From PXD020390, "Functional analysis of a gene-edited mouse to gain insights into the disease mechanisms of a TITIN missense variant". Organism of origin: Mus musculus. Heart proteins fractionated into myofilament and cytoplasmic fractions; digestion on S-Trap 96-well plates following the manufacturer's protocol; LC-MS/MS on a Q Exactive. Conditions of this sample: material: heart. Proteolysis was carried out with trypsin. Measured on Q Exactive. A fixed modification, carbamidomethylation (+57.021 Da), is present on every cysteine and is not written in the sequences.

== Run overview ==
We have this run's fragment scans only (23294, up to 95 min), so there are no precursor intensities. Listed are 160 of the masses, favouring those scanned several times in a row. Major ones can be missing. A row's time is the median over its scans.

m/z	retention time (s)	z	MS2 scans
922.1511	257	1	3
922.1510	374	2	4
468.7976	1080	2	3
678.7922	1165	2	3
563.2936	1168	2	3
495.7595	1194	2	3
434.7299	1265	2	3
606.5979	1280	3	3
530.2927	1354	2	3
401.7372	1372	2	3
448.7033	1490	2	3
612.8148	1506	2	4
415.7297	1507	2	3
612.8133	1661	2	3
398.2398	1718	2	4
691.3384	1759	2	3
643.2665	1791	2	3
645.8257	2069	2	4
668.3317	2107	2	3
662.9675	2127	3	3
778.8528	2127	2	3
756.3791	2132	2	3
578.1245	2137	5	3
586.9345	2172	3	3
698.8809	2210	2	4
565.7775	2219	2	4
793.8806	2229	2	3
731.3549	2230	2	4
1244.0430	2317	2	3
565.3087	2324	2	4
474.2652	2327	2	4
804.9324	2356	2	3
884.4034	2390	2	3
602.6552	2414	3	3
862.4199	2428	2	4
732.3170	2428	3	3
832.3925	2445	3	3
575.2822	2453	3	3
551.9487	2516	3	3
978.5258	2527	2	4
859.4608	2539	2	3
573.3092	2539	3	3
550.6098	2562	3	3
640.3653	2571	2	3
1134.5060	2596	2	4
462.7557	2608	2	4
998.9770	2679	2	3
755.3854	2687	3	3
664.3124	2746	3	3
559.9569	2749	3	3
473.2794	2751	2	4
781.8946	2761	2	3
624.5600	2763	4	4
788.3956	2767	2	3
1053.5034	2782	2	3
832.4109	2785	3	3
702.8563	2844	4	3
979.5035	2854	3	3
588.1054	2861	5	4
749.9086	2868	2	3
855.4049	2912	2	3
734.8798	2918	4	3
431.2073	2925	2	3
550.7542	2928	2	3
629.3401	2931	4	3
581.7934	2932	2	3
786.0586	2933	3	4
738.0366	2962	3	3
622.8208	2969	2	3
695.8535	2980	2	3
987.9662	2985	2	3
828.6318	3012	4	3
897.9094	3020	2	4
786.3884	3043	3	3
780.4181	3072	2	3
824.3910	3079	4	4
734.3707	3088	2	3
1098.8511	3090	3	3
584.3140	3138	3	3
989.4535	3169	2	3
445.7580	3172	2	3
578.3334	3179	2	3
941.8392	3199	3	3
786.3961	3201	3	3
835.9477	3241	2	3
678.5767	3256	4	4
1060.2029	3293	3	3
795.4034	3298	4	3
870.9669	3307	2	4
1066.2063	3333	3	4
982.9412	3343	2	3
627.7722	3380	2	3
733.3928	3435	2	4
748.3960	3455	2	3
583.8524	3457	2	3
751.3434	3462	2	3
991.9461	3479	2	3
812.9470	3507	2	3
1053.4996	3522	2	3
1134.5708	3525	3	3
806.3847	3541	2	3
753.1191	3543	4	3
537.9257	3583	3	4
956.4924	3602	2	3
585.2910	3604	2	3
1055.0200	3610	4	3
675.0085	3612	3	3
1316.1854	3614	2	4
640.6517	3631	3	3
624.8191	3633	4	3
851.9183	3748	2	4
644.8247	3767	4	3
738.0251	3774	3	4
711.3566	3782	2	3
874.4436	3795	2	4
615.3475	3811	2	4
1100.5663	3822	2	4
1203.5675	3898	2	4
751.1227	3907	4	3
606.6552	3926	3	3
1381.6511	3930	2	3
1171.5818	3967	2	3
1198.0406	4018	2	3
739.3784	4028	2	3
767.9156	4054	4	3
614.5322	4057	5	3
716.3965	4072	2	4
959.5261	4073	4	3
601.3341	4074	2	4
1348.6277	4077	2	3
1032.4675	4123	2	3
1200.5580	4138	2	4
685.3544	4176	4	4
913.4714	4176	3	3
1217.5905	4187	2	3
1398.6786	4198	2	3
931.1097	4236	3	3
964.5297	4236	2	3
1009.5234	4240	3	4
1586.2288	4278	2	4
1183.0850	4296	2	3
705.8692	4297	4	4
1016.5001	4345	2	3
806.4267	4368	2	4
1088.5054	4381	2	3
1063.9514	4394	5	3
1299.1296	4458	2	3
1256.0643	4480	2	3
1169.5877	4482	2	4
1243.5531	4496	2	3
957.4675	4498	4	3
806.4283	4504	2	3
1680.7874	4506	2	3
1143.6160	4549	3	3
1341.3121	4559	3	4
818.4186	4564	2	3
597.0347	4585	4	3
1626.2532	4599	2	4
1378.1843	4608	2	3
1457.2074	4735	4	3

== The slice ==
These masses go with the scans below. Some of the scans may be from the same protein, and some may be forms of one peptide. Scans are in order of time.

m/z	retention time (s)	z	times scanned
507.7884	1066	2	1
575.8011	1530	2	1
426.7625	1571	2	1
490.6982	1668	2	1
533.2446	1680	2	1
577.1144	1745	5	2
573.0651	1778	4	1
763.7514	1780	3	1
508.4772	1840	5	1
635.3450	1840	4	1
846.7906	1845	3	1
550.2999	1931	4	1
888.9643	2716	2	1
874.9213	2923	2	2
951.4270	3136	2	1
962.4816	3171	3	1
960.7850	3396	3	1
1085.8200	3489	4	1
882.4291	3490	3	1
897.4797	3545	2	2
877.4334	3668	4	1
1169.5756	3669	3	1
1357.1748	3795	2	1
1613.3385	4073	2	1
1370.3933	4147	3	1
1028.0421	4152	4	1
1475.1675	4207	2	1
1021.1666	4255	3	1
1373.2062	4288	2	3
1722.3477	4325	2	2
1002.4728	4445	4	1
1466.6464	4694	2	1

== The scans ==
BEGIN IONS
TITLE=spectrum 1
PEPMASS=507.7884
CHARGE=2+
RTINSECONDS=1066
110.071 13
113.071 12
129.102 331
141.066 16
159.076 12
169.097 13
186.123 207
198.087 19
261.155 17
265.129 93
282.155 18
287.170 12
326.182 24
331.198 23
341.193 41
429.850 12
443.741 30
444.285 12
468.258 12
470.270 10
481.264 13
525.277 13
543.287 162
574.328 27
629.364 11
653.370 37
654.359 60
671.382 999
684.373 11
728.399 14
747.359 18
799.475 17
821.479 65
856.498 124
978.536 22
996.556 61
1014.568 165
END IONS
Shortlist:
1) GTGKPSRPSK (0.99)
Fragment annotation: 129.102 -> y(1)-H2O | 141.066 -> b(2)-H2O | 159.076 -> b(2) | 186.123 -> internal GK | 198.087 -> b(3)-H2O | 287.170 -> internal TGK | 326.182 -> b(4)-H2O | 331.198 -> y(3) | 341.193 -> internal PSR | 470.270 -> y(4)-NH3 | 525.277 -> internal PSRPS | 574.328 -> y(5) | 653.370 -> y(6)-H2O | 654.359 -> y(6)-NH3 | 671.382 -> y(6) | 684.373 -> b(7) | 799.475 -> y(7) | 856.498 -> y(8) | 1014.568 -> precursor

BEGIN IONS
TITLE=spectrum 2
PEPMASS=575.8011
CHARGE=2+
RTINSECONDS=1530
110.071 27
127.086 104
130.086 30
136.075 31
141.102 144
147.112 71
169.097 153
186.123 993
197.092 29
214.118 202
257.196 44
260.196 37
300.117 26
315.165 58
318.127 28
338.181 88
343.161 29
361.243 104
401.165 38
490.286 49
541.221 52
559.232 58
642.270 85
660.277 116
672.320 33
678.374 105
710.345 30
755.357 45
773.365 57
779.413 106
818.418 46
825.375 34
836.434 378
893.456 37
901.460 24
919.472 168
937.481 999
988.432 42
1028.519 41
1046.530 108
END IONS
Shortlist:
1) NVTGTTSETIK (0.99)
Fragment annotation: 130.086 -> y(1)-NH3 | 147.112 -> y(1) | 186.123 -> a(2) | 197.092 -> b(2)-NH3 | 214.118 -> b(2) | 260.196 -> y(2) | 300.117 -> internal TSE-H2O | 315.165 -> b(3) | 318.127 -> internal TSE | 361.243 -> y(3) | 490.286 -> y(4) | 779.413 -> y(7) | 818.418 -> y(8)-H2O | 836.434 -> y(8) | 919.472 -> y(9)-H2O | 937.481 -> y(9)

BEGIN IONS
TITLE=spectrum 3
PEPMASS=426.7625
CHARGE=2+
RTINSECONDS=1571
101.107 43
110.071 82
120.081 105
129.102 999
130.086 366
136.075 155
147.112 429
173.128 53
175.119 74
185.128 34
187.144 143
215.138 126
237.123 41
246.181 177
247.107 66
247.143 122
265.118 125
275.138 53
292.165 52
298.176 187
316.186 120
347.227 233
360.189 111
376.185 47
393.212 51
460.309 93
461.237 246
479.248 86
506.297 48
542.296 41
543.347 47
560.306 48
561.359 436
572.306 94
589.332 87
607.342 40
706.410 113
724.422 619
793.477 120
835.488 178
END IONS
Shortlist:
1) KYTLTVK (0.99)
Fragment annotation: 101.107 -> a(1) | 129.102 -> y(1)-H2O | 130.086 -> y(1)-NH3 | 136.075 -> immonium Y | 147.112 -> y(1) | 187.144 -> internal TL-CO | 215.138 -> internal TL | 237.123 -> internal YT-CO | 246.181 -> y(2) | 247.107 -> internal YT-H2O | 265.118 -> internal YT | 275.138 -> b(2)-NH3 | 292.165 -> b(2) | 298.176 -> internal TLT-H2O | 316.186 -> internal TLT | 347.227 -> y(3) | 376.185 -> b(3)-NH3 | 393.212 -> b(3) | 460.309 -> y(4) | 479.248 -> internal YTLT | 506.297 -> b(4) | 543.347 -> y(5)-H2O | 561.359 -> y(5) | 589.332 -> b(5)-H2O | 607.342 -> b(5) | 706.410 -> b(6) | 724.422 -> y(6)

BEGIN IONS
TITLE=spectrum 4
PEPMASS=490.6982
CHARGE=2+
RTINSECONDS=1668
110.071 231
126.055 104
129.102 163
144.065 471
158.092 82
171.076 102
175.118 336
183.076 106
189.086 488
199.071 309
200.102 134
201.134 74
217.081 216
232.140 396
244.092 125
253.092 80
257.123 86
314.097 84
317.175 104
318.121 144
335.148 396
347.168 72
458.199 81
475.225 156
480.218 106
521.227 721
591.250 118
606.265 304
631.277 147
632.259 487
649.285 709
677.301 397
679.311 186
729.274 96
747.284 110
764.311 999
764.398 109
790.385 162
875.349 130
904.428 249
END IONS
Shortlist:
1) DTDQWCR (0.99)
Fragment annotation: 158.092 -> y(1)-NH3 | 175.118 -> y(1) | 189.086 -> a(2) | 199.071 -> b(2)-H2O | 217.081 -> b(2) | 244.092 -> internal DQ | 314.097 -> b(3)-H2O | 318.121 -> y(2)-NH3 | 335.148 -> y(2) | 521.227 -> y(3) | 631.277 -> y(4)-H2O | 632.259 -> y(4)-NH3 | 649.285 -> y(4) | 747.284 -> y(5)-NH3 | 764.311 -> y(5)

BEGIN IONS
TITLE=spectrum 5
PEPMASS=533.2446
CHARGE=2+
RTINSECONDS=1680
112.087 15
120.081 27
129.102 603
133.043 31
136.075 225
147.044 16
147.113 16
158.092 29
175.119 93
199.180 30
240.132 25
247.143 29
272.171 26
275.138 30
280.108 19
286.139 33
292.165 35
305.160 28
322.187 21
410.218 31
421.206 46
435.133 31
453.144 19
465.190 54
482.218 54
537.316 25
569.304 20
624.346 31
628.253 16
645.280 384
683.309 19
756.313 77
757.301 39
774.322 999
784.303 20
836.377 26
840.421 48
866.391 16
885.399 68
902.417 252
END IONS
Shortlist:
1) YKEYCFR (0.99)
Fragment annotation: 112.087 -> immonium R-NH3 | 120.081 -> immonium F | 133.043 -> immonium C(cam) | 136.075 -> immonium Y | 158.092 -> y(1)-NH3 | 175.119 -> y(1) | 275.138 -> b(2)-NH3 | 292.165 -> b(2) | 305.160 -> y(2)-NH3 | 322.187 -> y(2) | 421.206 -> b(3) | 435.133 -> internal EYC-H2O | 453.144 -> internal EYC | 465.190 -> y(3)-NH3 | 482.218 -> y(3) | 628.253 -> y(4)-NH3 | 645.280 -> y(4) | 756.313 -> y(5)-H2O | 757.301 -> y(5)-NH3 | 774.322 -> y(5) | 902.417 -> y(6)

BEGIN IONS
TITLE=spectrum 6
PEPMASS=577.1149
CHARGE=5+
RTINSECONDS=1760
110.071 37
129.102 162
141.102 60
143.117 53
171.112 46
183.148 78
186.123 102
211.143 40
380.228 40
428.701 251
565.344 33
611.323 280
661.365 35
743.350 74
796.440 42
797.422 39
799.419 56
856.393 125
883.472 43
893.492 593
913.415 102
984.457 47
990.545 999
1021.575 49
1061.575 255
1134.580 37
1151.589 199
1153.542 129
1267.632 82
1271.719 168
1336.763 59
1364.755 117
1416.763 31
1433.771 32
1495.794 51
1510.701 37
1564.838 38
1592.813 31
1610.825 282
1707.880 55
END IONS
Shortlist:
1) GTGKPSRPSKPTVAMDPIAPPGKPQNPR (0.90)
Fragment annotation: 143.117 -> internal VA-CO | 171.112 -> internal VA | 183.148 -> internal PI-CO | 186.123 -> internal GK | 211.143 -> internal PI | 380.228 -> internal PPGK | 611.323 -> y(5) | 796.440 -> y(7) | 893.492 -> y(8) | 990.545 -> y(9) | 1061.575 -> y(10) | 1271.719 -> y(12) | 1336.763 -> a(14) | 1364.755 -> b(14) | 1495.794 -> b(15) | 1592.813 -> b(16)-H2O | 1610.825 -> b(16) | 1707.880 -> b(17)

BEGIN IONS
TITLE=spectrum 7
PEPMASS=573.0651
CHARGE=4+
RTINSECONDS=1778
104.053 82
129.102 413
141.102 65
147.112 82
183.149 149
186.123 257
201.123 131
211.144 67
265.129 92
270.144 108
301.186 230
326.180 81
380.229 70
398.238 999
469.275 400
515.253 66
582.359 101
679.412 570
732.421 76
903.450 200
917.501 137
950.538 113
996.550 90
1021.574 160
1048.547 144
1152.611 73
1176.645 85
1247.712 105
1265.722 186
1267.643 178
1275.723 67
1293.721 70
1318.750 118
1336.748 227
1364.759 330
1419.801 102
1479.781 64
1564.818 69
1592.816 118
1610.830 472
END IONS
Relative to scan 6, the neutral mass is about 592.31 Da lighter. Shared peaks include that scan's b(14) and b(16). Shifted by that mass: that scan's y(8) to 301.186 (y(3) here), y(9) to 398.238 (y(4) here), y(10) to 469.275 (y(5) here), y(12) to 679.412 (y(7) here).
Shortlist:
1) GTGKPSRPSKPTVAMDPIAPPGK (0.90)
Fragment annotation: 104.053 -> immonium M | 129.102 -> y(1)-H2O | 147.112 -> y(1) | 183.149 -> internal PI-CO | 186.123 -> y(2)-H2O | 201.123 -> internal TV | 211.144 -> internal PI | 301.186 -> y(3) | 326.180 -> b(4)-H2O | 380.229 -> y(4)-H2O | 398.238 -> y(4) | 469.275 -> y(5) | 582.359 -> y(6) | 679.412 -> y(7) | 996.550 -> b(10) | 1176.645 -> b(12)-H2O | 1265.722 -> a(13) | 1275.723 -> b(13)-H2O | 1293.721 -> b(13) | 1364.759 -> b(14) | 1592.816 -> b(16)-H2O | 1610.830 -> b(16)

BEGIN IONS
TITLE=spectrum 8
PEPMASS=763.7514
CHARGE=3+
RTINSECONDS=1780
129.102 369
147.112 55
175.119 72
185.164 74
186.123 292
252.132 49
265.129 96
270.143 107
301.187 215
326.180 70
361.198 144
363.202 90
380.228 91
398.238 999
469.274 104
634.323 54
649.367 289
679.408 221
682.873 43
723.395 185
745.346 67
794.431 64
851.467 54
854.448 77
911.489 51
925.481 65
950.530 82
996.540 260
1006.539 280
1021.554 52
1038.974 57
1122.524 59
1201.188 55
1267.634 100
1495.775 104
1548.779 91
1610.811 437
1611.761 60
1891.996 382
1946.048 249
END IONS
The same neutral mass as scan 7, in a different charge state and at about the same time. The peaks in common include that scan's b(10), b(16), y(1), y(3), y(4), y(5) and y(7).
Shortlist:
1) GTGKPSRPSKPTVAMDPIAPPGK (0.90)
Fragment annotation: 129.102 -> y(1)-H2O | 147.112 -> y(1) | 186.123 -> y(2)-H2O | 252.132 -> internal PPG | 301.187 -> y(3) | 326.180 -> b(4)-H2O | 380.228 -> y(4)-H2O | 398.238 -> y(4) | 469.274 -> y(5) | 679.408 -> y(7) | 682.873 -> b(14)²⁺ | 794.431 -> y(8) | 854.448 -> b(17)²⁺ | 925.481 -> y(9) | 996.540 -> b(10) | 1495.775 -> b(15) | 1610.811 -> b(16) | 1891.996 -> b(19) | 1946.048 -> y(19)

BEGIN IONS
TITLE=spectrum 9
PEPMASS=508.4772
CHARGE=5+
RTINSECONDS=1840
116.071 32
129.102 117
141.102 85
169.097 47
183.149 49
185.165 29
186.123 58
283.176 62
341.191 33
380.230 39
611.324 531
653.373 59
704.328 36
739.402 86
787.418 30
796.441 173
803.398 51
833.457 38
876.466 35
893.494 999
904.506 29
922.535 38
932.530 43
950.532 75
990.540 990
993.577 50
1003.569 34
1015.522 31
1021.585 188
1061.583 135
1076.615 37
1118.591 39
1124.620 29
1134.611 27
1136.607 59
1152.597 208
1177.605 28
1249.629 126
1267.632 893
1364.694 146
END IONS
Compared with scan 6, the neutral mass is about 343.19 Da lighter. Recurring here: that scan's y(5), y(7), y(8), y(9) and y(10). Moved by the same mass: that scan's b(14) to 1021.585 (b(10) here), b(16) to 1267.632 (b(12) here), b(17) to 1364.694 (b(13) here).
Shortlist:
1) PSRPSKPTVAMDPIAPPGKPQNPR (0.98)
Fragment annotation: 141.102 -> internal AP-CO | 169.097 -> internal AP | 186.123 -> internal GK | 283.176 -> internal PGK | 341.191 -> b(3) | 380.230 -> internal PPGK | 611.324 -> y(5) | 653.373 -> b(6) | 739.402 -> b(14)²⁺ | 796.441 -> y(7) | 833.457 -> b(8)-H2O | 876.466 -> y(8)-NH3 | 893.494 -> y(8) | 932.530 -> b(9)-H2O | 950.532 -> b(9) | 990.540 -> y(9) | 993.577 -> a(10) | 1003.569 -> b(10)-H2O | 1021.585 -> b(10) | 1061.583 -> y(10) | 1134.611 -> b(11)-H2O | 1249.629 -> b(12)-H2O | 1267.632 -> b(12) | 1364.694 -> b(13)

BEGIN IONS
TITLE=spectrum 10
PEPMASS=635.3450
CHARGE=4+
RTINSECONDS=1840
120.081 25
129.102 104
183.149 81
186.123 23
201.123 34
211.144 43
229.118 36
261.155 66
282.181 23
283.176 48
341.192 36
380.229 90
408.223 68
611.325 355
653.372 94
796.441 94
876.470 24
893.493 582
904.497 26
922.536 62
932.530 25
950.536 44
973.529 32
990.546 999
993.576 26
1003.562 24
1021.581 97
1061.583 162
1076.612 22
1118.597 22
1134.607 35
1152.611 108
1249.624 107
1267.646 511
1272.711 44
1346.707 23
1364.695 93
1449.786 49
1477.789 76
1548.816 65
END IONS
The same neutral mass as scan 9, in a different charge state and at about the same time. Recurring here: scan 9's b(10), b(12), b(13), y(5), y(7), y(8), y(9) and y(10).
Shortlist:
1) PSRPSKPTVAMDPIAPPGKPQNPR (0.99)
Fragment annotation: 183.149 -> internal PI-CO | 186.123 -> internal GK | 201.123 -> internal TV | 211.144 -> internal PI | 282.181 -> internal PIA | 283.176 -> internal PGK | 341.192 -> b(3) | 380.229 -> internal PPGK | 611.325 -> y(5) | 653.372 -> b(6) | 796.441 -> y(7) | 876.470 -> y(8)-NH3 | 893.493 -> y(8) | 932.530 -> b(9)-H2O | 950.536 -> b(9) | 990.546 -> y(9) | 993.576 -> a(10) | 1003.562 -> b(10)-H2O | 1021.581 -> b(10) | 1061.583 -> y(10) | 1134.607 -> b(11)-H2O | 1152.611 -> b(11) | 1249.624 -> b(12)-H2O | 1267.646 -> b(12) | 1364.695 -> b(13) | 1449.786 -> a(14) | 1477.789 -> b(14) | 1548.816 -> b(15)

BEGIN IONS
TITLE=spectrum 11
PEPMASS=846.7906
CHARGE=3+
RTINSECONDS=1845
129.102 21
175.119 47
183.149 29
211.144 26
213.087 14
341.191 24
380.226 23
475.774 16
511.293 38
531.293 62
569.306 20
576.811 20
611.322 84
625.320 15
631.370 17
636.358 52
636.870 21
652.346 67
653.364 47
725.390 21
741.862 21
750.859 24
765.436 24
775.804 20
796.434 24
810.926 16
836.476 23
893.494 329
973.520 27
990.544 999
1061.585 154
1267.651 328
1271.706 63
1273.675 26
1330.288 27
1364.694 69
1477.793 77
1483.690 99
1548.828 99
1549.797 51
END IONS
Same neutral mass as scan 9, at another charge and at about the same time. Shared peaks include that scan's b(6), b(12), b(13), y(5), y(7), y(8), y(9) and y(10).
Shortlist:
1) PSRPSKPTVAMDPIAPPGKPQNPR (0.99)
Fragment annotation: 175.119 -> y(1) | 183.149 -> internal PI-CO | 211.144 -> internal PI | 213.087 -> internal DP | 341.191 -> b(3) | 380.226 -> internal PPGK | 475.774 -> b(9)²⁺ | 511.293 -> b(10)²⁺ | 531.293 -> y(10)²⁺ | 576.811 -> b(11)²⁺ | 611.322 -> y(5) | 625.320 -> b(12)-H2O²⁺ | 636.358 -> y(12)²⁺ | 653.364 -> b(6) | 796.434 -> y(7) | 893.494 -> y(8) | 973.520 -> y(9)-NH3 | 990.544 -> y(9) | 1061.585 -> y(10) | 1267.651 -> b(12) | 1271.706 -> y(12) | 1364.694 -> b(13) | 1477.793 -> b(14) | 1548.828 -> b(15)

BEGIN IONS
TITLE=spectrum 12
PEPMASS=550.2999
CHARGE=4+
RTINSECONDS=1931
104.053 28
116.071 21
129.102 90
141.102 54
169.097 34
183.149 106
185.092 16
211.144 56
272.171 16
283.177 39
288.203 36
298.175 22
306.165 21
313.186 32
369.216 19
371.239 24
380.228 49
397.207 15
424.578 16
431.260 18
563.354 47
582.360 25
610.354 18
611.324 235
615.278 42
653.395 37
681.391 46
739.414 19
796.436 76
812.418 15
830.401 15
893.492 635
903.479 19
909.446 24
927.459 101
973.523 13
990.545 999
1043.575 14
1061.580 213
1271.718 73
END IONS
Compared with scan 9, this peptide measures about 340.18 Da lighter. Recurring here: scan 9's y(5), y(7), y(8), y(9) and y(10). Shifted by that mass: that scan's b(6) to 313.186 (b(3) here), b(9) to 610.354 (b(6) here), b(10) to 681.391 (b(7) here), b(12) to 927.459 (b(9) here).
Shortlist:
1) PSKPTVAMDPIAPPGKPQNPR (0.99)
Fragment annotation: 104.053 -> immonium M | 141.102 -> internal AP-CO | 169.097 -> internal AP | 183.149 -> internal PI-CO | 185.092 -> b(2) | 211.144 -> internal PI | 272.171 -> y(2) | 283.177 -> internal PGK | 298.175 -> internal PTV | 306.165 -> y(5)²⁺ | 313.186 -> b(3) | 380.228 -> internal PPGK | 397.207 -> internal DPIA | 424.578 -> y(12)³⁺ | 582.360 -> a(6) | 610.354 -> b(6) | 611.324 -> y(5) | 615.278 -> internal PTVAMD | 653.395 -> a(7) | 681.391 -> b(7) | 739.414 -> y(6) | 796.436 -> y(7) | 893.492 -> y(8) | 909.446 -> b(9)-H2O | 927.459 -> b(9) | 973.523 -> y(9)-NH3 | 990.545 -> y(9) | 1061.580 -> y(10) | 1271.718 -> y(12)

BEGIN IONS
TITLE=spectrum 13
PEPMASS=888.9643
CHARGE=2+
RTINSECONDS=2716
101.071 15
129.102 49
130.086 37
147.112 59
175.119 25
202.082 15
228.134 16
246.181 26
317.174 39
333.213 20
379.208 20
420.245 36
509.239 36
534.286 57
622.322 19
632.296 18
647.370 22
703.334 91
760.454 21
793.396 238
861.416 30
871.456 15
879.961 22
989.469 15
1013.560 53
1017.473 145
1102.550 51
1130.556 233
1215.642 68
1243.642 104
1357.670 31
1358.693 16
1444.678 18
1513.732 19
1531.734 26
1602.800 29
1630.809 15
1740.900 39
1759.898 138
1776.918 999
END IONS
Shortlist:
1) RESGTTAWQLINSSVK (0.99)
Fragment annotation: 101.071 -> immonium Q | 129.102 -> y(1)-H2O | 130.086 -> y(1)-NH3 | 147.112 -> y(1) | 246.181 -> y(2) | 333.213 -> y(3) | 420.245 -> y(4) | 509.239 -> b(9)²⁺ | 534.286 -> y(5) | 622.322 -> b(11)²⁺ | 632.296 -> b(6) | 647.370 -> y(6) | 703.334 -> b(7) | 760.454 -> y(7) | 879.961 -> precursor-H2O²⁺ | 1017.473 -> b(9) | 1130.556 -> b(10) | 1215.642 -> a(11) | 1243.642 -> b(11) | 1357.670 -> b(12) | 1513.732 -> b(14)-H2O | 1531.734 -> b(14) | 1602.800 -> y(15)-H2O | 1630.809 -> b(15) | 1776.918 -> precursor

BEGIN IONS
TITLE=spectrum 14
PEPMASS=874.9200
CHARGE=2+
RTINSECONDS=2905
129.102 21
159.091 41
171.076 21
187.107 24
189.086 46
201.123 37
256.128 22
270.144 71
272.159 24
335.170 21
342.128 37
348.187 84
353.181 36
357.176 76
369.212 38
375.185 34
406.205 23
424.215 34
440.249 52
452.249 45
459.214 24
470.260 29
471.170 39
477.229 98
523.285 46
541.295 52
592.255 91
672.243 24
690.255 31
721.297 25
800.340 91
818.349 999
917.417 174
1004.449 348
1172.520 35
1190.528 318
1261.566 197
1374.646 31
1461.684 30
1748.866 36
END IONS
Shortlist:
1) TSVSLAWSVPEDEGGSK (0.99)
Fragment annotation: 129.102 -> y(1)-H2O | 159.091 -> immonium W | 171.076 -> b(2)-H2O | 187.107 -> internal SV | 189.086 -> b(2) | 201.123 -> internal SL | 270.144 -> b(3)-H2O | 272.159 -> internal SLA | 342.128 -> internal PED | 348.187 -> y(4) | 357.176 -> b(4)-H2O | 375.185 -> b(4) | 459.214 -> y(9)²⁺ | 470.260 -> b(5)-H2O | 471.170 -> internal PEDE | 477.229 -> y(5) | 541.295 -> b(6)-H2O | 592.255 -> y(6) | 721.297 -> y(7) | 800.340 -> y(8)-H2O | 818.349 -> y(8) | 917.417 -> y(9) | 1004.449 -> y(10) | 1172.520 -> y(11)-H2O | 1190.528 -> y(11) | 1261.566 -> y(12) | 1374.646 -> y(13) | 1461.684 -> y(14)

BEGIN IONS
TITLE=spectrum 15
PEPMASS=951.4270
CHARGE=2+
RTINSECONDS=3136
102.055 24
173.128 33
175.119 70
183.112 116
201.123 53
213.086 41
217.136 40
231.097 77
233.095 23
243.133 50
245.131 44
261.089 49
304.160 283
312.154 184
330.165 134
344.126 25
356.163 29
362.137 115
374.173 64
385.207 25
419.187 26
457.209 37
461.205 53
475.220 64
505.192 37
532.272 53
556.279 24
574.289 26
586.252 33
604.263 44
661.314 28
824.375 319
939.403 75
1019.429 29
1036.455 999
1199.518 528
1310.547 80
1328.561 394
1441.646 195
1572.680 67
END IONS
Shortlist:
1) VTEMLEYPDYELDER (0.99)
Fragment annotation: 102.055 -> immonium E | 173.128 -> a(2) | 175.119 -> y(1) | 183.112 -> b(2)-H2O | 201.123 -> b(2) | 213.086 -> internal PD | 217.136 -> internal ML-CO | 231.097 -> internal TE | 233.095 -> internal EM-CO | 243.133 -> internal LE | 245.131 -> internal ML | 261.089 -> internal EM | 304.160 -> y(2) | 312.154 -> b(3)-H2O | 330.165 -> b(3) | 344.126 -> internal TEM-H2O | 356.163 -> internal EML-H2O | 362.137 -> internal TEM | 374.173 -> internal EML | 419.187 -> y(3) | 461.205 -> b(4) | 475.220 -> internal TEML | 505.192 -> internal EYPD | 532.272 -> y(4) | 556.279 -> b(5)-H2O | 574.289 -> b(5) | 661.314 -> y(5) | 824.375 -> y(6) | 939.403 -> y(7) | 1019.429 -> y(8)-NH3 | 1036.455 -> y(8) | 1199.518 -> y(9) | 1310.547 -> y(10)-H2O | 1328.561 -> y(10) | 1441.646 -> y(11) | 1572.680 -> y(12)

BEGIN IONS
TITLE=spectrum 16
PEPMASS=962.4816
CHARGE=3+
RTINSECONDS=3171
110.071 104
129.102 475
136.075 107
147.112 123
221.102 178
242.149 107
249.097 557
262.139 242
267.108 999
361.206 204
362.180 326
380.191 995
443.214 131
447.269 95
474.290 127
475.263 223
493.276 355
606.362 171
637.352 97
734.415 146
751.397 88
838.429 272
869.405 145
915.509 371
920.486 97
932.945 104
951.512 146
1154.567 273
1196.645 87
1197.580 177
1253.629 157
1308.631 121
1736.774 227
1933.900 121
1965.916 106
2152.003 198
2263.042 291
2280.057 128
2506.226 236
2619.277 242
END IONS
Shortlist:
1) EHIIIQWTKPESDGGNEISNYLVDK (0.99)
Fragment annotation: 110.071 -> immonium H | 129.102 -> y(1)-H2O | 136.075 -> immonium Y | 147.112 -> y(1) | 242.149 -> internal IQ | 249.097 -> b(2)-H2O | 262.139 -> y(2) | 267.108 -> b(2) | 361.206 -> y(3) | 362.180 -> b(3)-H2O | 380.191 -> b(3) | 474.290 -> y(4) | 475.263 -> b(4)-H2O | 493.276 -> b(4) | 606.362 -> b(5) | 637.352 -> y(5) | 734.415 -> b(6) | 751.397 -> y(6) | 838.429 -> y(7) | 920.486 -> b(7) | 932.945 -> y(17)²⁺ | 951.512 -> y(8) | 1197.580 -> b(21)-H2O²⁺ | 1253.629 -> y(22)²⁺ | 1308.631 -> y(12) | 1736.774 -> y(16) | 1965.916 -> y(18) | 2152.003 -> y(19) | 2263.042 -> y(20)-NH3 | 2280.057 -> y(20) | 2506.226 -> y(22) | 2619.277 -> y(23)

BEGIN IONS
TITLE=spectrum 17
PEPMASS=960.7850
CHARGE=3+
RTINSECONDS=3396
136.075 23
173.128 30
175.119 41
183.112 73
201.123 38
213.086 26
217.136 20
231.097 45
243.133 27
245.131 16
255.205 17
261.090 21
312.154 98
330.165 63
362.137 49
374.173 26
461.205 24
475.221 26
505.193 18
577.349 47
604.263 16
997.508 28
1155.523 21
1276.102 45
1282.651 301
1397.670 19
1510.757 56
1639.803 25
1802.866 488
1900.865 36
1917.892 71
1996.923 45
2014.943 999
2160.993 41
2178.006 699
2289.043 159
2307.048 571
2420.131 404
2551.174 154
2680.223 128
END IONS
Compared with scan 15, the neutral mass is about 978.49 Da heavier. Shared peaks include that scan's b(2), b(3), b(4) and y(1). Shifted by that mass: that scan's y(2) to 1282.651 (y(10) here), y(3) to 1397.670 (y(11) here), y(4) to 1510.757 (y(12) here), y(5) to 1639.803 (y(13) here), y(6) to 1802.866 (y(14) here).
Shortlist:
1) VTEMLEYPDYELDERYQEGVFVR (0.99)
Fragment annotation: 136.075 -> immonium Y | 173.128 -> a(2) | 175.119 -> y(1) | 183.112 -> b(2)-H2O | 201.123 -> b(2) | 213.086 -> internal PD | 217.136 -> internal ML-CO | 231.097 -> internal TE | 243.133 -> internal LE | 245.131 -> internal ML | 261.090 -> internal EM | 312.154 -> b(3)-H2O | 330.165 -> b(3) | 362.137 -> internal TEM | 374.173 -> internal EML | 461.205 -> b(4) | 475.221 -> internal TEML | 505.193 -> internal EYPD | 577.349 -> y(5) | 997.508 -> y(8) | 1276.102 -> y(20)²⁺ | 1282.651 -> y(10) | 1397.670 -> y(11) | 1510.757 -> y(12) | 1639.803 -> y(13) | 1802.866 -> y(14) | 1900.865 -> y(15)-NH3 | 1917.892 -> y(15) | 1996.923 -> y(16)-H2O | 2014.943 -> y(16) | 2160.993 -> y(17)-NH3 | 2178.006 -> y(17) | 2289.043 -> y(18)-H2O | 2307.048 -> y(18) | 2420.131 -> y(19) | 2551.174 -> y(20) | 2680.223 -> y(21)

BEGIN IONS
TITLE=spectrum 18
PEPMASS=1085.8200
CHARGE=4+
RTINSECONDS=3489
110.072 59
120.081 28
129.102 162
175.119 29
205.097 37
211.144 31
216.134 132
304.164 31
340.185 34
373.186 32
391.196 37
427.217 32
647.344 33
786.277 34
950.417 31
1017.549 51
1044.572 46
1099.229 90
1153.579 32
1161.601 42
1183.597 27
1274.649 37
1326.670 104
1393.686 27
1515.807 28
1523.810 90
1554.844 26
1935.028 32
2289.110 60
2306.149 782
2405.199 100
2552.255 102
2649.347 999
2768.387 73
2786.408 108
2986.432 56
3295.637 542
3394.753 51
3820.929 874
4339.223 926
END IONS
Shortlist:
1) FGVSKPLESVPIVAEHPFVPPSAPTRPEVYYVSANAMSIR selected as M+1 (0.90)
Fragment annotation: 110.072 -> immonium H | 120.081 -> immonium F | 175.119 -> y(1) | 205.097 -> b(2) | 211.144 -> internal PL | 216.134 -> internal SK | 304.164 -> b(3) | 340.185 -> internal PLE | 373.186 -> b(4)-H2O | 391.196 -> b(4) | 427.217 -> internal PLES | 647.344 -> internal PIVAEH | 1017.549 -> b(19)²⁺ | 1044.572 -> b(10) | 1099.229 -> y(30)³⁺ | 1153.579 -> y(21)²⁺ | 1393.686 -> y(25)²⁺ | 1935.028 -> b(18) | 2289.110 -> y(21)-NH3 | 2306.149 -> y(21) | 2405.199 -> y(22) | 2552.255 -> y(23) | 2649.347 -> y(24) | 2768.387 -> y(25)-H2O | 2786.408 -> y(25) | 2986.432 -> y(27) | 3295.637 -> y(30) | 3394.753 -> y(31) | 3820.929 -> y(35) | 4339.223 -> precursor

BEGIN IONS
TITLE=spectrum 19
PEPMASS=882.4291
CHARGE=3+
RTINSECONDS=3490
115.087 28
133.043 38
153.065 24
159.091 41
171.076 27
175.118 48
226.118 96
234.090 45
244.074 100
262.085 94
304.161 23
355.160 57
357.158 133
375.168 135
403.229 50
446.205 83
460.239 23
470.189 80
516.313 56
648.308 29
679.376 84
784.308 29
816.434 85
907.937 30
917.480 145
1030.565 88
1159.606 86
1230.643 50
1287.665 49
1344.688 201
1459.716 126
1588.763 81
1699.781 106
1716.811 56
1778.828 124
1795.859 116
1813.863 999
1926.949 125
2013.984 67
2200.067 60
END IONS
Shortlist:
1) CTLAWSLPQEDGGAEITHYIVER (0.99)
Fragment annotation: 133.043 -> a(1) | 159.091 -> immonium W | 175.118 -> y(1) | 226.118 -> internal PQ | 234.090 -> a(2) | 244.074 -> b(2)-H2O | 262.085 -> b(2) | 304.161 -> y(2) | 355.160 -> internal PQE | 357.158 -> b(3)-H2O | 375.168 -> b(3) | 403.229 -> y(3) | 446.205 -> b(4) | 470.189 -> internal PQED | 516.313 -> y(4) | 679.376 -> y(5) | 816.434 -> y(6) | 917.480 -> y(7) | 1030.565 -> y(8) | 1159.606 -> y(9) | 1230.643 -> y(10) | 1287.665 -> y(11) | 1344.688 -> y(12) | 1459.716 -> y(13) | 1588.763 -> y(14) | 1699.781 -> y(15)-NH3 | 1716.811 -> y(15) | 1795.859 -> y(16)-H2O | 1813.863 -> y(16) | 1926.949 -> y(17) | 2013.984 -> y(18) | 2200.067 -> y(19)

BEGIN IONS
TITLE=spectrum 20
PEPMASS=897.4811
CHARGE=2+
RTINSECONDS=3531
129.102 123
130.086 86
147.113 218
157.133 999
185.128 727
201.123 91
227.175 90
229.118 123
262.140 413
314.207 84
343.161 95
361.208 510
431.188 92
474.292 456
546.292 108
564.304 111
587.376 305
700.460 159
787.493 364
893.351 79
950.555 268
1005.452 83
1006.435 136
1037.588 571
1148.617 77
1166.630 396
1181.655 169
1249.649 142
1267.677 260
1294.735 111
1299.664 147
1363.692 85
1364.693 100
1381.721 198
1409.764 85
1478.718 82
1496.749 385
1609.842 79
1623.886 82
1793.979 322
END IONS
Shortlist:
1) AIIDNTESYSLLIVDK (0.99)
Fragment annotation: 129.102 -> y(1)-H2O | 130.086 -> y(1)-NH3 | 147.113 -> y(1) | 157.133 -> a(2) | 185.128 -> b(2) | 201.123 -> internal SL | 227.175 -> internal II | 229.118 -> internal ID | 262.140 -> y(2) | 314.207 -> internal SLL | 343.161 -> internal IDN | 361.208 -> y(3) | 474.292 -> y(4) | 587.376 -> y(5) | 700.460 -> y(6) | 787.493 -> y(7) | 950.555 -> y(8) | 1037.588 -> y(9) | 1148.617 -> y(10)-H2O | 1166.630 -> y(10) | 1267.677 -> y(11) | 1364.693 -> y(12)-NH3 | 1381.721 -> y(12) | 1496.749 -> y(13) | 1609.842 -> y(14)

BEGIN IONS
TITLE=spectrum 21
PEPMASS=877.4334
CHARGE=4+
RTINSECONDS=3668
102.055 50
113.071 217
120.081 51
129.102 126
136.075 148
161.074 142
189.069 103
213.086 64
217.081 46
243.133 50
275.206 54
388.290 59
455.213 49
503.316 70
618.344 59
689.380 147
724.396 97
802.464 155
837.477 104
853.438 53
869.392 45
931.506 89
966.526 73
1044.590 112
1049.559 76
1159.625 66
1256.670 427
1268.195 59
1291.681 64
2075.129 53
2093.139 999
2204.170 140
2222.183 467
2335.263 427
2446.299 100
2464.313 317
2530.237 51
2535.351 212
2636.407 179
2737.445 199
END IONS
Shortlist:
1) GMSDYSETTAEIEPVERLEIPDLELADDLKK (0.99)
Fragment annotation: 102.055 -> immonium E | 129.102 -> y(1)-H2O | 136.075 -> immonium Y | 161.074 -> a(2) | 189.069 -> b(2) | 213.086 -> internal PD | 217.081 -> internal SE | 243.133 -> internal EI | 275.206 -> y(2) | 388.290 -> y(3) | 455.213 -> internal EPVE | 503.316 -> y(4) | 618.344 -> y(5) | 689.380 -> y(6) | 724.396 -> internal PVERLE | 802.464 -> y(7) | 931.506 -> y(8) | 1044.590 -> y(9) | 1159.625 -> y(10) | 1256.670 -> y(11) | 2075.129 -> y(18)-H2O | 2093.139 -> y(18) | 2204.170 -> y(19)-H2O | 2222.183 -> y(19) | 2335.263 -> y(20) | 2446.299 -> y(21)-H2O | 2464.313 -> y(21) | 2535.351 -> y(22) | 2636.407 -> y(23) | 2737.445 -> y(24)

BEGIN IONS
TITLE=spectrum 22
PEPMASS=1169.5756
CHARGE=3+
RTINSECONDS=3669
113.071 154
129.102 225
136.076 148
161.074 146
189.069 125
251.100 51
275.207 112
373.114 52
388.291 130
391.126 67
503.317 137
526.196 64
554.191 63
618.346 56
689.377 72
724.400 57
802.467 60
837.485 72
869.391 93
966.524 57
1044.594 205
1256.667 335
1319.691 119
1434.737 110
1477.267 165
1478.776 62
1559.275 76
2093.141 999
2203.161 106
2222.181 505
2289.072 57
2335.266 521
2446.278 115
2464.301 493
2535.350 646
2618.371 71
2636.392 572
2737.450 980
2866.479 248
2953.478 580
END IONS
Same neutral mass as scan 21, in a different charge state and at about the same time. The peaks in common include that scan's y(11), y(18), y(19), y(20), y(21), y(22), y(23) and y(24).
Shortlist:
1) GMSDYSETTAEIEPVERLEIPDLELADDLKK (0.99)
Fragment annotation: 129.102 -> y(1)-H2O | 136.076 -> immonium Y | 161.074 -> a(2) | 189.069 -> b(2) | 251.100 -> internal YS | 275.207 -> y(2) | 373.114 -> b(4)-H2O | 388.291 -> y(3) | 391.126 -> b(4) | 503.317 -> y(4) | 526.196 -> a(5) | 554.191 -> b(5) | 618.346 -> y(5) | 689.377 -> y(6) | 724.400 -> internal PVERLE | 802.467 -> y(7) | 1044.594 -> y(9) | 1256.667 -> y(11) | 1477.267 -> y(26)²⁺ | 2093.141 -> y(18) | 2222.181 -> y(19) | 2335.266 -> y(20) | 2446.278 -> y(21)-H2O | 2464.301 -> y(21) | 2535.350 -> y(22) | 2618.371 -> y(23)-H2O | 2636.392 -> y(23) | 2737.450 -> y(24) | 2866.479 -> y(25) | 2953.478 -> y(26)

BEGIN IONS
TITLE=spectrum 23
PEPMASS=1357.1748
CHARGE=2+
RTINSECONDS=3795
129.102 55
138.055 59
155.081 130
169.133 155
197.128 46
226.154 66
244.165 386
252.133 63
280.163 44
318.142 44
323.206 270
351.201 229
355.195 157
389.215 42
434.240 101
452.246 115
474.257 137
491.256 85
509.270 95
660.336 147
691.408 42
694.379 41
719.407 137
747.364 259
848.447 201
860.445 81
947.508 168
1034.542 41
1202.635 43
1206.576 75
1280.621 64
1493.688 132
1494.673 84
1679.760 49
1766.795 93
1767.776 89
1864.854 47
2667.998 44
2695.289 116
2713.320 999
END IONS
Shortlist:
1) PGPVTGPIEVSSVSAESCVLSWTEPK (0.99)
Fragment annotation: 129.102 -> y(1)-H2O | 155.081 -> b(2) | 169.133 -> internal PV-CO | 197.128 -> internal PV | 226.154 -> y(2)-H2O | 244.165 -> y(2) | 252.133 -> b(3) | 323.206 -> a(4) | 351.201 -> b(4) | 355.195 -> y(3)-H2O | 434.240 -> b(5)-H2O | 452.246 -> b(5) | 474.257 -> y(4) | 491.256 -> b(6)-H2O | 509.270 -> b(6) | 660.336 -> y(5) | 691.408 -> a(8) | 719.407 -> b(8) | 747.364 -> y(6) | 848.447 -> b(9) | 860.445 -> y(7) | 947.508 -> b(10) | 1034.542 -> b(11) | 1202.635 -> b(13)-H2O | 1206.576 -> y(10) | 1493.688 -> y(13) | 2713.320 -> precursor

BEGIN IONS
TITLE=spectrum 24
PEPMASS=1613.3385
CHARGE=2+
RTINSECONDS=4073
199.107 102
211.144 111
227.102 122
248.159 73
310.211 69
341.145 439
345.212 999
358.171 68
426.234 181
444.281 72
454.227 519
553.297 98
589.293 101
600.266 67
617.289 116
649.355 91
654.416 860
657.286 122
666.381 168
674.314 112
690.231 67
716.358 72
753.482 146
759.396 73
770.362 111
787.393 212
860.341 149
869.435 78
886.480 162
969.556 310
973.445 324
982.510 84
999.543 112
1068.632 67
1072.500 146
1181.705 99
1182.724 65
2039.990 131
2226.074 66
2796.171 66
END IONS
Shortlist:
1) VLPENIYGIGEPCETSDAVLVSEVPLVPTK (0.90)
Fragment annotation: 199.107 -> internal PT | 211.144 -> internal LP | 227.102 -> internal PE | 248.159 -> y(2) | 310.211 -> b(3) | 341.145 -> internal PEN | 345.212 -> y(3) | 444.281 -> y(4) | 454.227 -> internal LPEN | 553.297 -> b(5) | 617.289 -> internal PENIY | 649.355 -> b(6)-NH3 | 654.416 -> y(6) | 666.381 -> b(6) | 674.314 -> internal PENIYG | 753.482 -> y(7) | 869.435 -> b(8)-NH3 | 969.556 -> y(9) | 982.510 -> b(9)-NH3 | 999.543 -> b(9) | 1068.632 -> y(10) | 1181.705 -> y(11)

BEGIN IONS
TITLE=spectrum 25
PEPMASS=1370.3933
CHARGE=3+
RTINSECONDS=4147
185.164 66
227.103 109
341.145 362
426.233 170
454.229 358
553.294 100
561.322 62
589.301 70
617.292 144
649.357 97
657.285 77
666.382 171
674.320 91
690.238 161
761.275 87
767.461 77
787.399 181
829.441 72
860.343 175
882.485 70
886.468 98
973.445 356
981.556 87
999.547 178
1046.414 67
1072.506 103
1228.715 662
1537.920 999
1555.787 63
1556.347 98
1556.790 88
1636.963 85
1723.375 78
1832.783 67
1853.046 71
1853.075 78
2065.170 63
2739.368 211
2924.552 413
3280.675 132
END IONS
Relative to scan 24, this peptide measures about 883.50 Da heavier. Recurring here: that scan's b(5), b(6) and b(9). Shifted by that mass: scan 24's y(3) to 1228.715 (y(11) here), y(6) to 1537.920 (y(14) here), y(7) to 1636.963 (y(15) here), y(9) to 1853.075 (y(17) here).
Shortlist:
1) VLPENIYGIGEPCETSDAVLVSEVPLVPTKLEVVDVTK (0.90)
Fragment annotation: 185.164 -> a(2) | 227.103 -> internal PE | 341.145 -> internal PEN | 454.229 -> internal LPEN | 553.294 -> b(5) | 561.322 -> y(5) | 617.292 -> internal PENIY | 649.357 -> b(6)-NH3 | 666.382 -> b(6) | 690.238 -> internal PCETSD | 829.441 -> b(7) | 886.468 -> b(8) | 981.556 -> b(9)-H2O | 999.547 -> b(9) | 1228.715 -> y(11) | 1537.920 -> y(14) | 1555.787 -> y(29)²⁺ | 1636.963 -> y(15) | 1853.075 -> y(17) | 2924.552 -> y(27) | 3280.675 -> y(31)

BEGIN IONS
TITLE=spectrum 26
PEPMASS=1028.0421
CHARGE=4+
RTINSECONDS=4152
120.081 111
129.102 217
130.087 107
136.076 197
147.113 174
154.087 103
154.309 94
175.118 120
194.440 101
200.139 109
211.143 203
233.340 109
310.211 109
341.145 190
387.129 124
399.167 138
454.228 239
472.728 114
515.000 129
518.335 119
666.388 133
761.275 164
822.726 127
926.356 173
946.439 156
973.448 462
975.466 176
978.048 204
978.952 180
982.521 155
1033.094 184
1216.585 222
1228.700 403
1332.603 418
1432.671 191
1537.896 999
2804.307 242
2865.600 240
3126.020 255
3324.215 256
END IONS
Same neutral mass as scan 25, in a different charge state and at about the same time. Recurring here: that scan's b(6), y(11) and y(14).
Shortlist:
1) VLPENIYGIGEPCETSDAVLVSEVPLVPTKLEVVDVTK (0.60)
Fragment annotation: 129.102 -> y(1)-H2O | 130.087 -> y(1)-NH3 | 136.076 -> immonium Y | 147.113 -> y(1) | 310.211 -> b(3) | 341.145 -> internal PEN | 387.129 -> internal EPC | 454.228 -> internal LPEN | 666.388 -> b(6) | 982.521 -> b(9)-NH3 | 1033.094 -> y(19)²⁺ | 1228.700 -> y(11) | 1537.896 -> y(14)

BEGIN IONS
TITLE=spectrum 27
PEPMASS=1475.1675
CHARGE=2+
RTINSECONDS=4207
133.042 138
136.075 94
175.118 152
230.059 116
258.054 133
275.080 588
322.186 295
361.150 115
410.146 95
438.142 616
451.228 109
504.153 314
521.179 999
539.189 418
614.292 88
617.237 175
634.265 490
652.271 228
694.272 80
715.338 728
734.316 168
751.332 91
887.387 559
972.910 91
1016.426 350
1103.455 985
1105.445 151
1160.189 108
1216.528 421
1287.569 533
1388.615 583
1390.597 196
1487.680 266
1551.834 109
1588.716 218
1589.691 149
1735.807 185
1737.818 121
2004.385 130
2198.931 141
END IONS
Shortlist:
1) CNYTIVSDNFFTVTALSEGDTYEFR (0.99)
Fragment annotation: 133.042 -> a(1) | 136.075 -> immonium Y | 175.118 -> y(1) | 258.054 -> b(2)-NH3 | 275.080 -> b(2) | 322.186 -> y(2) | 410.146 -> a(3) | 438.142 -> b(3) | 451.228 -> y(3) | 521.179 -> b(4)-H2O | 539.189 -> b(4) | 614.292 -> y(4) | 634.265 -> b(5)-H2O | 652.271 -> b(5) | 715.338 -> y(5) | 734.316 -> b(6)-NH3 | 751.332 -> b(6) | 887.387 -> y(7) | 1016.426 -> y(8) | 1103.455 -> y(9) | 1216.528 -> y(10) | 1287.569 -> y(11) | 1388.615 -> y(12) | 1487.680 -> y(13) | 1588.716 -> y(14) | 1735.807 -> y(15)

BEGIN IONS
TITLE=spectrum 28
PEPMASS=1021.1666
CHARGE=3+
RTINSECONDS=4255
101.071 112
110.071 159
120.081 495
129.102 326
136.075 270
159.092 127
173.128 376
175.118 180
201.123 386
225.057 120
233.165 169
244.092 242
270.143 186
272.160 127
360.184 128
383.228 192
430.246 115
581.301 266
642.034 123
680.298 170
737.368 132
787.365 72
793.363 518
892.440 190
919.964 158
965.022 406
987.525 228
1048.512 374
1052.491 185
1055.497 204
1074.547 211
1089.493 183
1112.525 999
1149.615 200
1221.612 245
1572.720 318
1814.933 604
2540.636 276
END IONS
Shortlist:
1) SISLAWTKPMYDGGTDIIGYVLEM(+15.99)QEK (0.60)
Fragment annotation: 101.071 -> immonium Q | 129.102 -> y(1)-H2O | 136.075 -> immonium Y | 159.092 -> immonium W | 173.128 -> a(2) | 201.123 -> b(2) | 270.143 -> b(3)-H2O | 272.160 -> internal SLA | 383.228 -> b(4)-H2O | 680.298 -> y(5) | 793.363 -> y(6) | 892.440 -> y(7) | 1055.497 -> y(8) | 1112.525 -> y(9)

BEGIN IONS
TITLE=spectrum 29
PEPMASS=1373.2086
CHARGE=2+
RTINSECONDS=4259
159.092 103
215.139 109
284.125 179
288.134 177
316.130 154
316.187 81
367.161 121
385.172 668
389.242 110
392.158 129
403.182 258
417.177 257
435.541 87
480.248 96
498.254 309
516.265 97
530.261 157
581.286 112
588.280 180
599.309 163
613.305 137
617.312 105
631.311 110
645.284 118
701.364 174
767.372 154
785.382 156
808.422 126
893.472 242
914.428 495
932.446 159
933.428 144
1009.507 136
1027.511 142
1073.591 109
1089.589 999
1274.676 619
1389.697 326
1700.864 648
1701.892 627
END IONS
Shortlist:
1) DSVTITWEIPTIDGGAPVNNYIIEK (0.90)
Fragment annotation: 159.092 -> immonium W | 215.139 -> internal TI | 284.125 -> b(3)-H2O | 288.134 -> internal TW | 316.130 -> internal WE | 316.187 -> internal TIT | 385.172 -> b(4)-H2O | 389.242 -> y(3) | 392.158 -> internal NNY | 403.182 -> b(4) | 417.177 -> internal TWE | 498.254 -> b(5)-H2O | 516.265 -> b(5) | 530.261 -> internal ITWE | 588.280 -> internal PVNNY | 599.309 -> b(6)-H2O | 617.312 -> b(6) | 701.364 -> internal PVNNYI | 785.382 -> b(7)-H2O | 893.472 -> y(7) | 914.428 -> b(8)-H2O | 932.446 -> b(8) | 1027.511 -> b(9)-H2O | 1089.589 -> y(9) | 1274.676 -> y(12) | 1389.697 -> y(13) | 1700.864 -> y(16)

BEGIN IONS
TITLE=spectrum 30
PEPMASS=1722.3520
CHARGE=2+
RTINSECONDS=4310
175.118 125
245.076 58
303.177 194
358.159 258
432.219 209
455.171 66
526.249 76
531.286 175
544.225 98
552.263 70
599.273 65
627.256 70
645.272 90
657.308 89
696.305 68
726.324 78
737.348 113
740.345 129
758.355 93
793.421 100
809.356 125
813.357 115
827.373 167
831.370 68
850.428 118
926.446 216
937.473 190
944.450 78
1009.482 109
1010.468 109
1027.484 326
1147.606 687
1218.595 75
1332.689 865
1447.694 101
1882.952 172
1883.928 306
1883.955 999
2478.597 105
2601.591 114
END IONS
Shortlist:
1) IDEIDATSVTISWEPPELDGGAPLSGYVVEQR (0.99)
Fragment annotation: 175.118 -> y(1) | 245.076 -> internal DE | 303.177 -> y(2) | 358.159 -> b(3) | 432.219 -> y(3) | 531.286 -> y(4) | 552.263 -> internal PPELD | 657.308 -> b(6) | 740.345 -> b(7)-H2O | 758.355 -> b(7) | 793.421 -> y(6) | 827.373 -> b(8)-H2O | 926.446 -> b(9)-H2O | 937.473 -> y(8) | 944.450 -> b(9) | 1027.484 -> b(10)-H2O | 1147.606 -> y(10) | 1332.689 -> y(13) | 1883.955 -> y(18)

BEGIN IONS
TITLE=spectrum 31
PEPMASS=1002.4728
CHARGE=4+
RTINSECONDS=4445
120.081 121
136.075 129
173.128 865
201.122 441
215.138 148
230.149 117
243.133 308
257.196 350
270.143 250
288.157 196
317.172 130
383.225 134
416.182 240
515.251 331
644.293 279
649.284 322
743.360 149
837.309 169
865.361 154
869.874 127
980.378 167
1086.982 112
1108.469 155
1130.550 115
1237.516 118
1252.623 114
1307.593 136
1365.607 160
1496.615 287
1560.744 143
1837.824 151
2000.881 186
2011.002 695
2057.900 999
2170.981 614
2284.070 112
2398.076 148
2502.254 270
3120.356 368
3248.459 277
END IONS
Shortlist:
1) SISLAWTKPMYDGGTDIIGYVLEMQEKDTDQWCR (0.99)
Fragment annotation: 136.075 -> immonium Y | 173.128 -> a(2) | 201.122 -> b(2) | 215.138 -> internal LE-CO | 230.149 -> internal TK | 243.133 -> internal LE | 270.143 -> b(3)-H2O | 288.157 -> b(3) | 383.225 -> b(4)-H2O | 649.284 -> y(4) | 865.361 -> y(6) | 869.874 -> y(13)²⁺ | 980.378 -> y(7) | 1108.469 -> y(8) | 1237.516 -> y(9) | 1307.593 -> y(22)²⁺ | 1496.615 -> y(11) | 1837.824 -> y(14) | 2000.881 -> y(15) | 2057.900 -> y(16) | 2170.981 -> y(17) | 2284.070 -> y(18) | 3120.356 -> y(26) | 3248.459 -> y(27)

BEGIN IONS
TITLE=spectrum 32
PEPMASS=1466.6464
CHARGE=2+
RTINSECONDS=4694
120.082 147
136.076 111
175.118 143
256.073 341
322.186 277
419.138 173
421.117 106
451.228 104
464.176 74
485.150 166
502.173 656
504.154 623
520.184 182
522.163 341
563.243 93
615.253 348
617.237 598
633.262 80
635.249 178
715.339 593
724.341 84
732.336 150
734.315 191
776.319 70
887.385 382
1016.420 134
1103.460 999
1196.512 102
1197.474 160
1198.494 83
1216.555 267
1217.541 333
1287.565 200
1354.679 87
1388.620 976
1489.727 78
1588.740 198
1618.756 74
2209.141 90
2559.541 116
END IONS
Relative to scan 27, this peptide measures about 17.04 Da lighter. Shared peaks include that scan's y(3), y(5), y(7), y(8), y(9), y(10), y(12) and y(14).
Shortlist:
1) CN(-17.03)YTIVSDNFFTVTALSEGDTYEFR (0.75)
Fragment annotation: 120.082 -> immonium F | 136.076 -> immonium Y | 175.118 -> y(1) | 322.186 -> y(2) | 421.117 -> b(3) | 451.228 -> y(3) | 464.176 -> internal SDNF | 504.154 -> b(4)-H2O | 522.163 -> b(4) | 617.237 -> b(5)-H2O | 635.249 -> b(5) | 715.339 -> y(5) | 734.315 -> b(6) | 887.385 -> y(7) | 1016.420 -> y(8) | 1103.460 -> y(9) | 1197.474 -> b(10) | 1216.555 -> y(10) | 1388.620 -> y(12) | 1588.740 -> y(14)

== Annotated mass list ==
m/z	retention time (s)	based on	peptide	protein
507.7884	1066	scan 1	GTGKPSRPSK	Ttn
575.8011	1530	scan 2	NVTGTTSETIK	Ttn
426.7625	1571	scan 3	KYTLTVK	Ttn (or a close relative)
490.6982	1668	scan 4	DTDQWCR	Ttn
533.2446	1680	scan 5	YKEYCFR	Ttn
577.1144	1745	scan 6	GTGKPSRPSKPTVAMDPIAPPGKPQNPR	Ttn
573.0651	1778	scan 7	GTGKPSRPSKPTVAMDPIAPPGK	Ttn
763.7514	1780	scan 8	GTGKPSRPSKPTVAMDPIAPPGK	Ttn
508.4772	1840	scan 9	PSRPSKPTVAMDPIAPPGKPQNPR	Ttn
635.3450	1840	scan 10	PSRPSKPTVAMDPIAPPGKPQNPR	Ttn
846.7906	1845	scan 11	PSRPSKPTVAMDPIAPPGKPQNPR	Ttn
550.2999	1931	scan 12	PSKPTVAMDPIAPPGKPQNPR	Ttn
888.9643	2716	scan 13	RESGTTAWQLINSSVK	Ttn
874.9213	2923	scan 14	TSVSLAWSVPEDEGGSK	Ttn
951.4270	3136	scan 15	VTEMLEYPDYELDER	Ttn
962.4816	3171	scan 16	EHIIIQWTKPESDGGNEISNYLVDK	Ttn
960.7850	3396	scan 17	VTEMLEYPDYELDERYQEGVFVR	Ttn
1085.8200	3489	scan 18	FGVSKPLESVPIVAEHPFVPPSAPTRPEVYYVSANAMSIR selected as M+1	Ttn
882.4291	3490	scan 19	CTLAWSLPQEDGGAEITHYIVER	Ttn
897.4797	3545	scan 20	AIIDNTESYSLLIVDK	Ttn
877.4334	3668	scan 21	GMSDYSETTAEIEPVERLEIPDLELADDLKK	Ttn
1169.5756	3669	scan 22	GMSDYSETTAEIEPVERLEIPDLELADDLKK	Ttn
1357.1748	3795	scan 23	PGPVTGPIEVSSVSAESCVLSWTEPK	Ttn
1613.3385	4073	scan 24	VLPENIYGIGEPCETSDAVLVSEVPLVPTK	Ttn
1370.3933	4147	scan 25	VLPENIYGIGEPCETSDAVLVSEVPLVPTKLEVVDVTK	Ttn
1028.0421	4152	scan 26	VLPENIYGIGEPCETSDAVLVSEVPLVPTKLEVVDVTK (uncertain)	Ttn, if the peptide is right
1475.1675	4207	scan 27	CNYTIVSDNFFTVTALSEGDTYEFR	Ttn
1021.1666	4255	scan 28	SISLAWTKPMYDGGTDIIGYVLEM(+15.99)QEK (uncertain)	Ttn, if the peptide is right
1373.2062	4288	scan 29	DSVTITWEIPTIDGGAPVNNYIIEK	Ttn
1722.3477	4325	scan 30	IDEIDATSVTISWEPPELDGGAPLSGYVVEQR	Ttn
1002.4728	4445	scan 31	SISLAWTKPMYDGGTDIIGYVLEMQEKDTDQWCR	Ttn
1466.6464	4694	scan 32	CN(-17.03)YTIVSDNFFTVTALSEGDTYEFR (uncertain)	Ttn, if the peptide is right

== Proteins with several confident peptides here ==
- Scans 1, 2, 3, 4, 5, 6, 7, 8, 9, 10, 11, 12, 13, 14, 15, 16, 17, 18, 19, 20, 21, 22, 23, 24, 25, 27, 29, 30 and 31: 25 peptides of Titin (Ttn, A2ASS6). These scans cover residues 30530-30555, 30570-30585, 30597-30603, 30610-30649, 30780-30804, 30906-30912, 30946-30968, 31043-31067, 31146-31179, 31213-31243, 31280-31295, 31341-31365, 31400-31437, 31604-31614, 31630-31661, 31802-31829, 31836-31852 and 31916-31938 of its 35213 residues. 1 of the peptides could also come from a close relative. Scans 26, 28 and 32 may belong here too.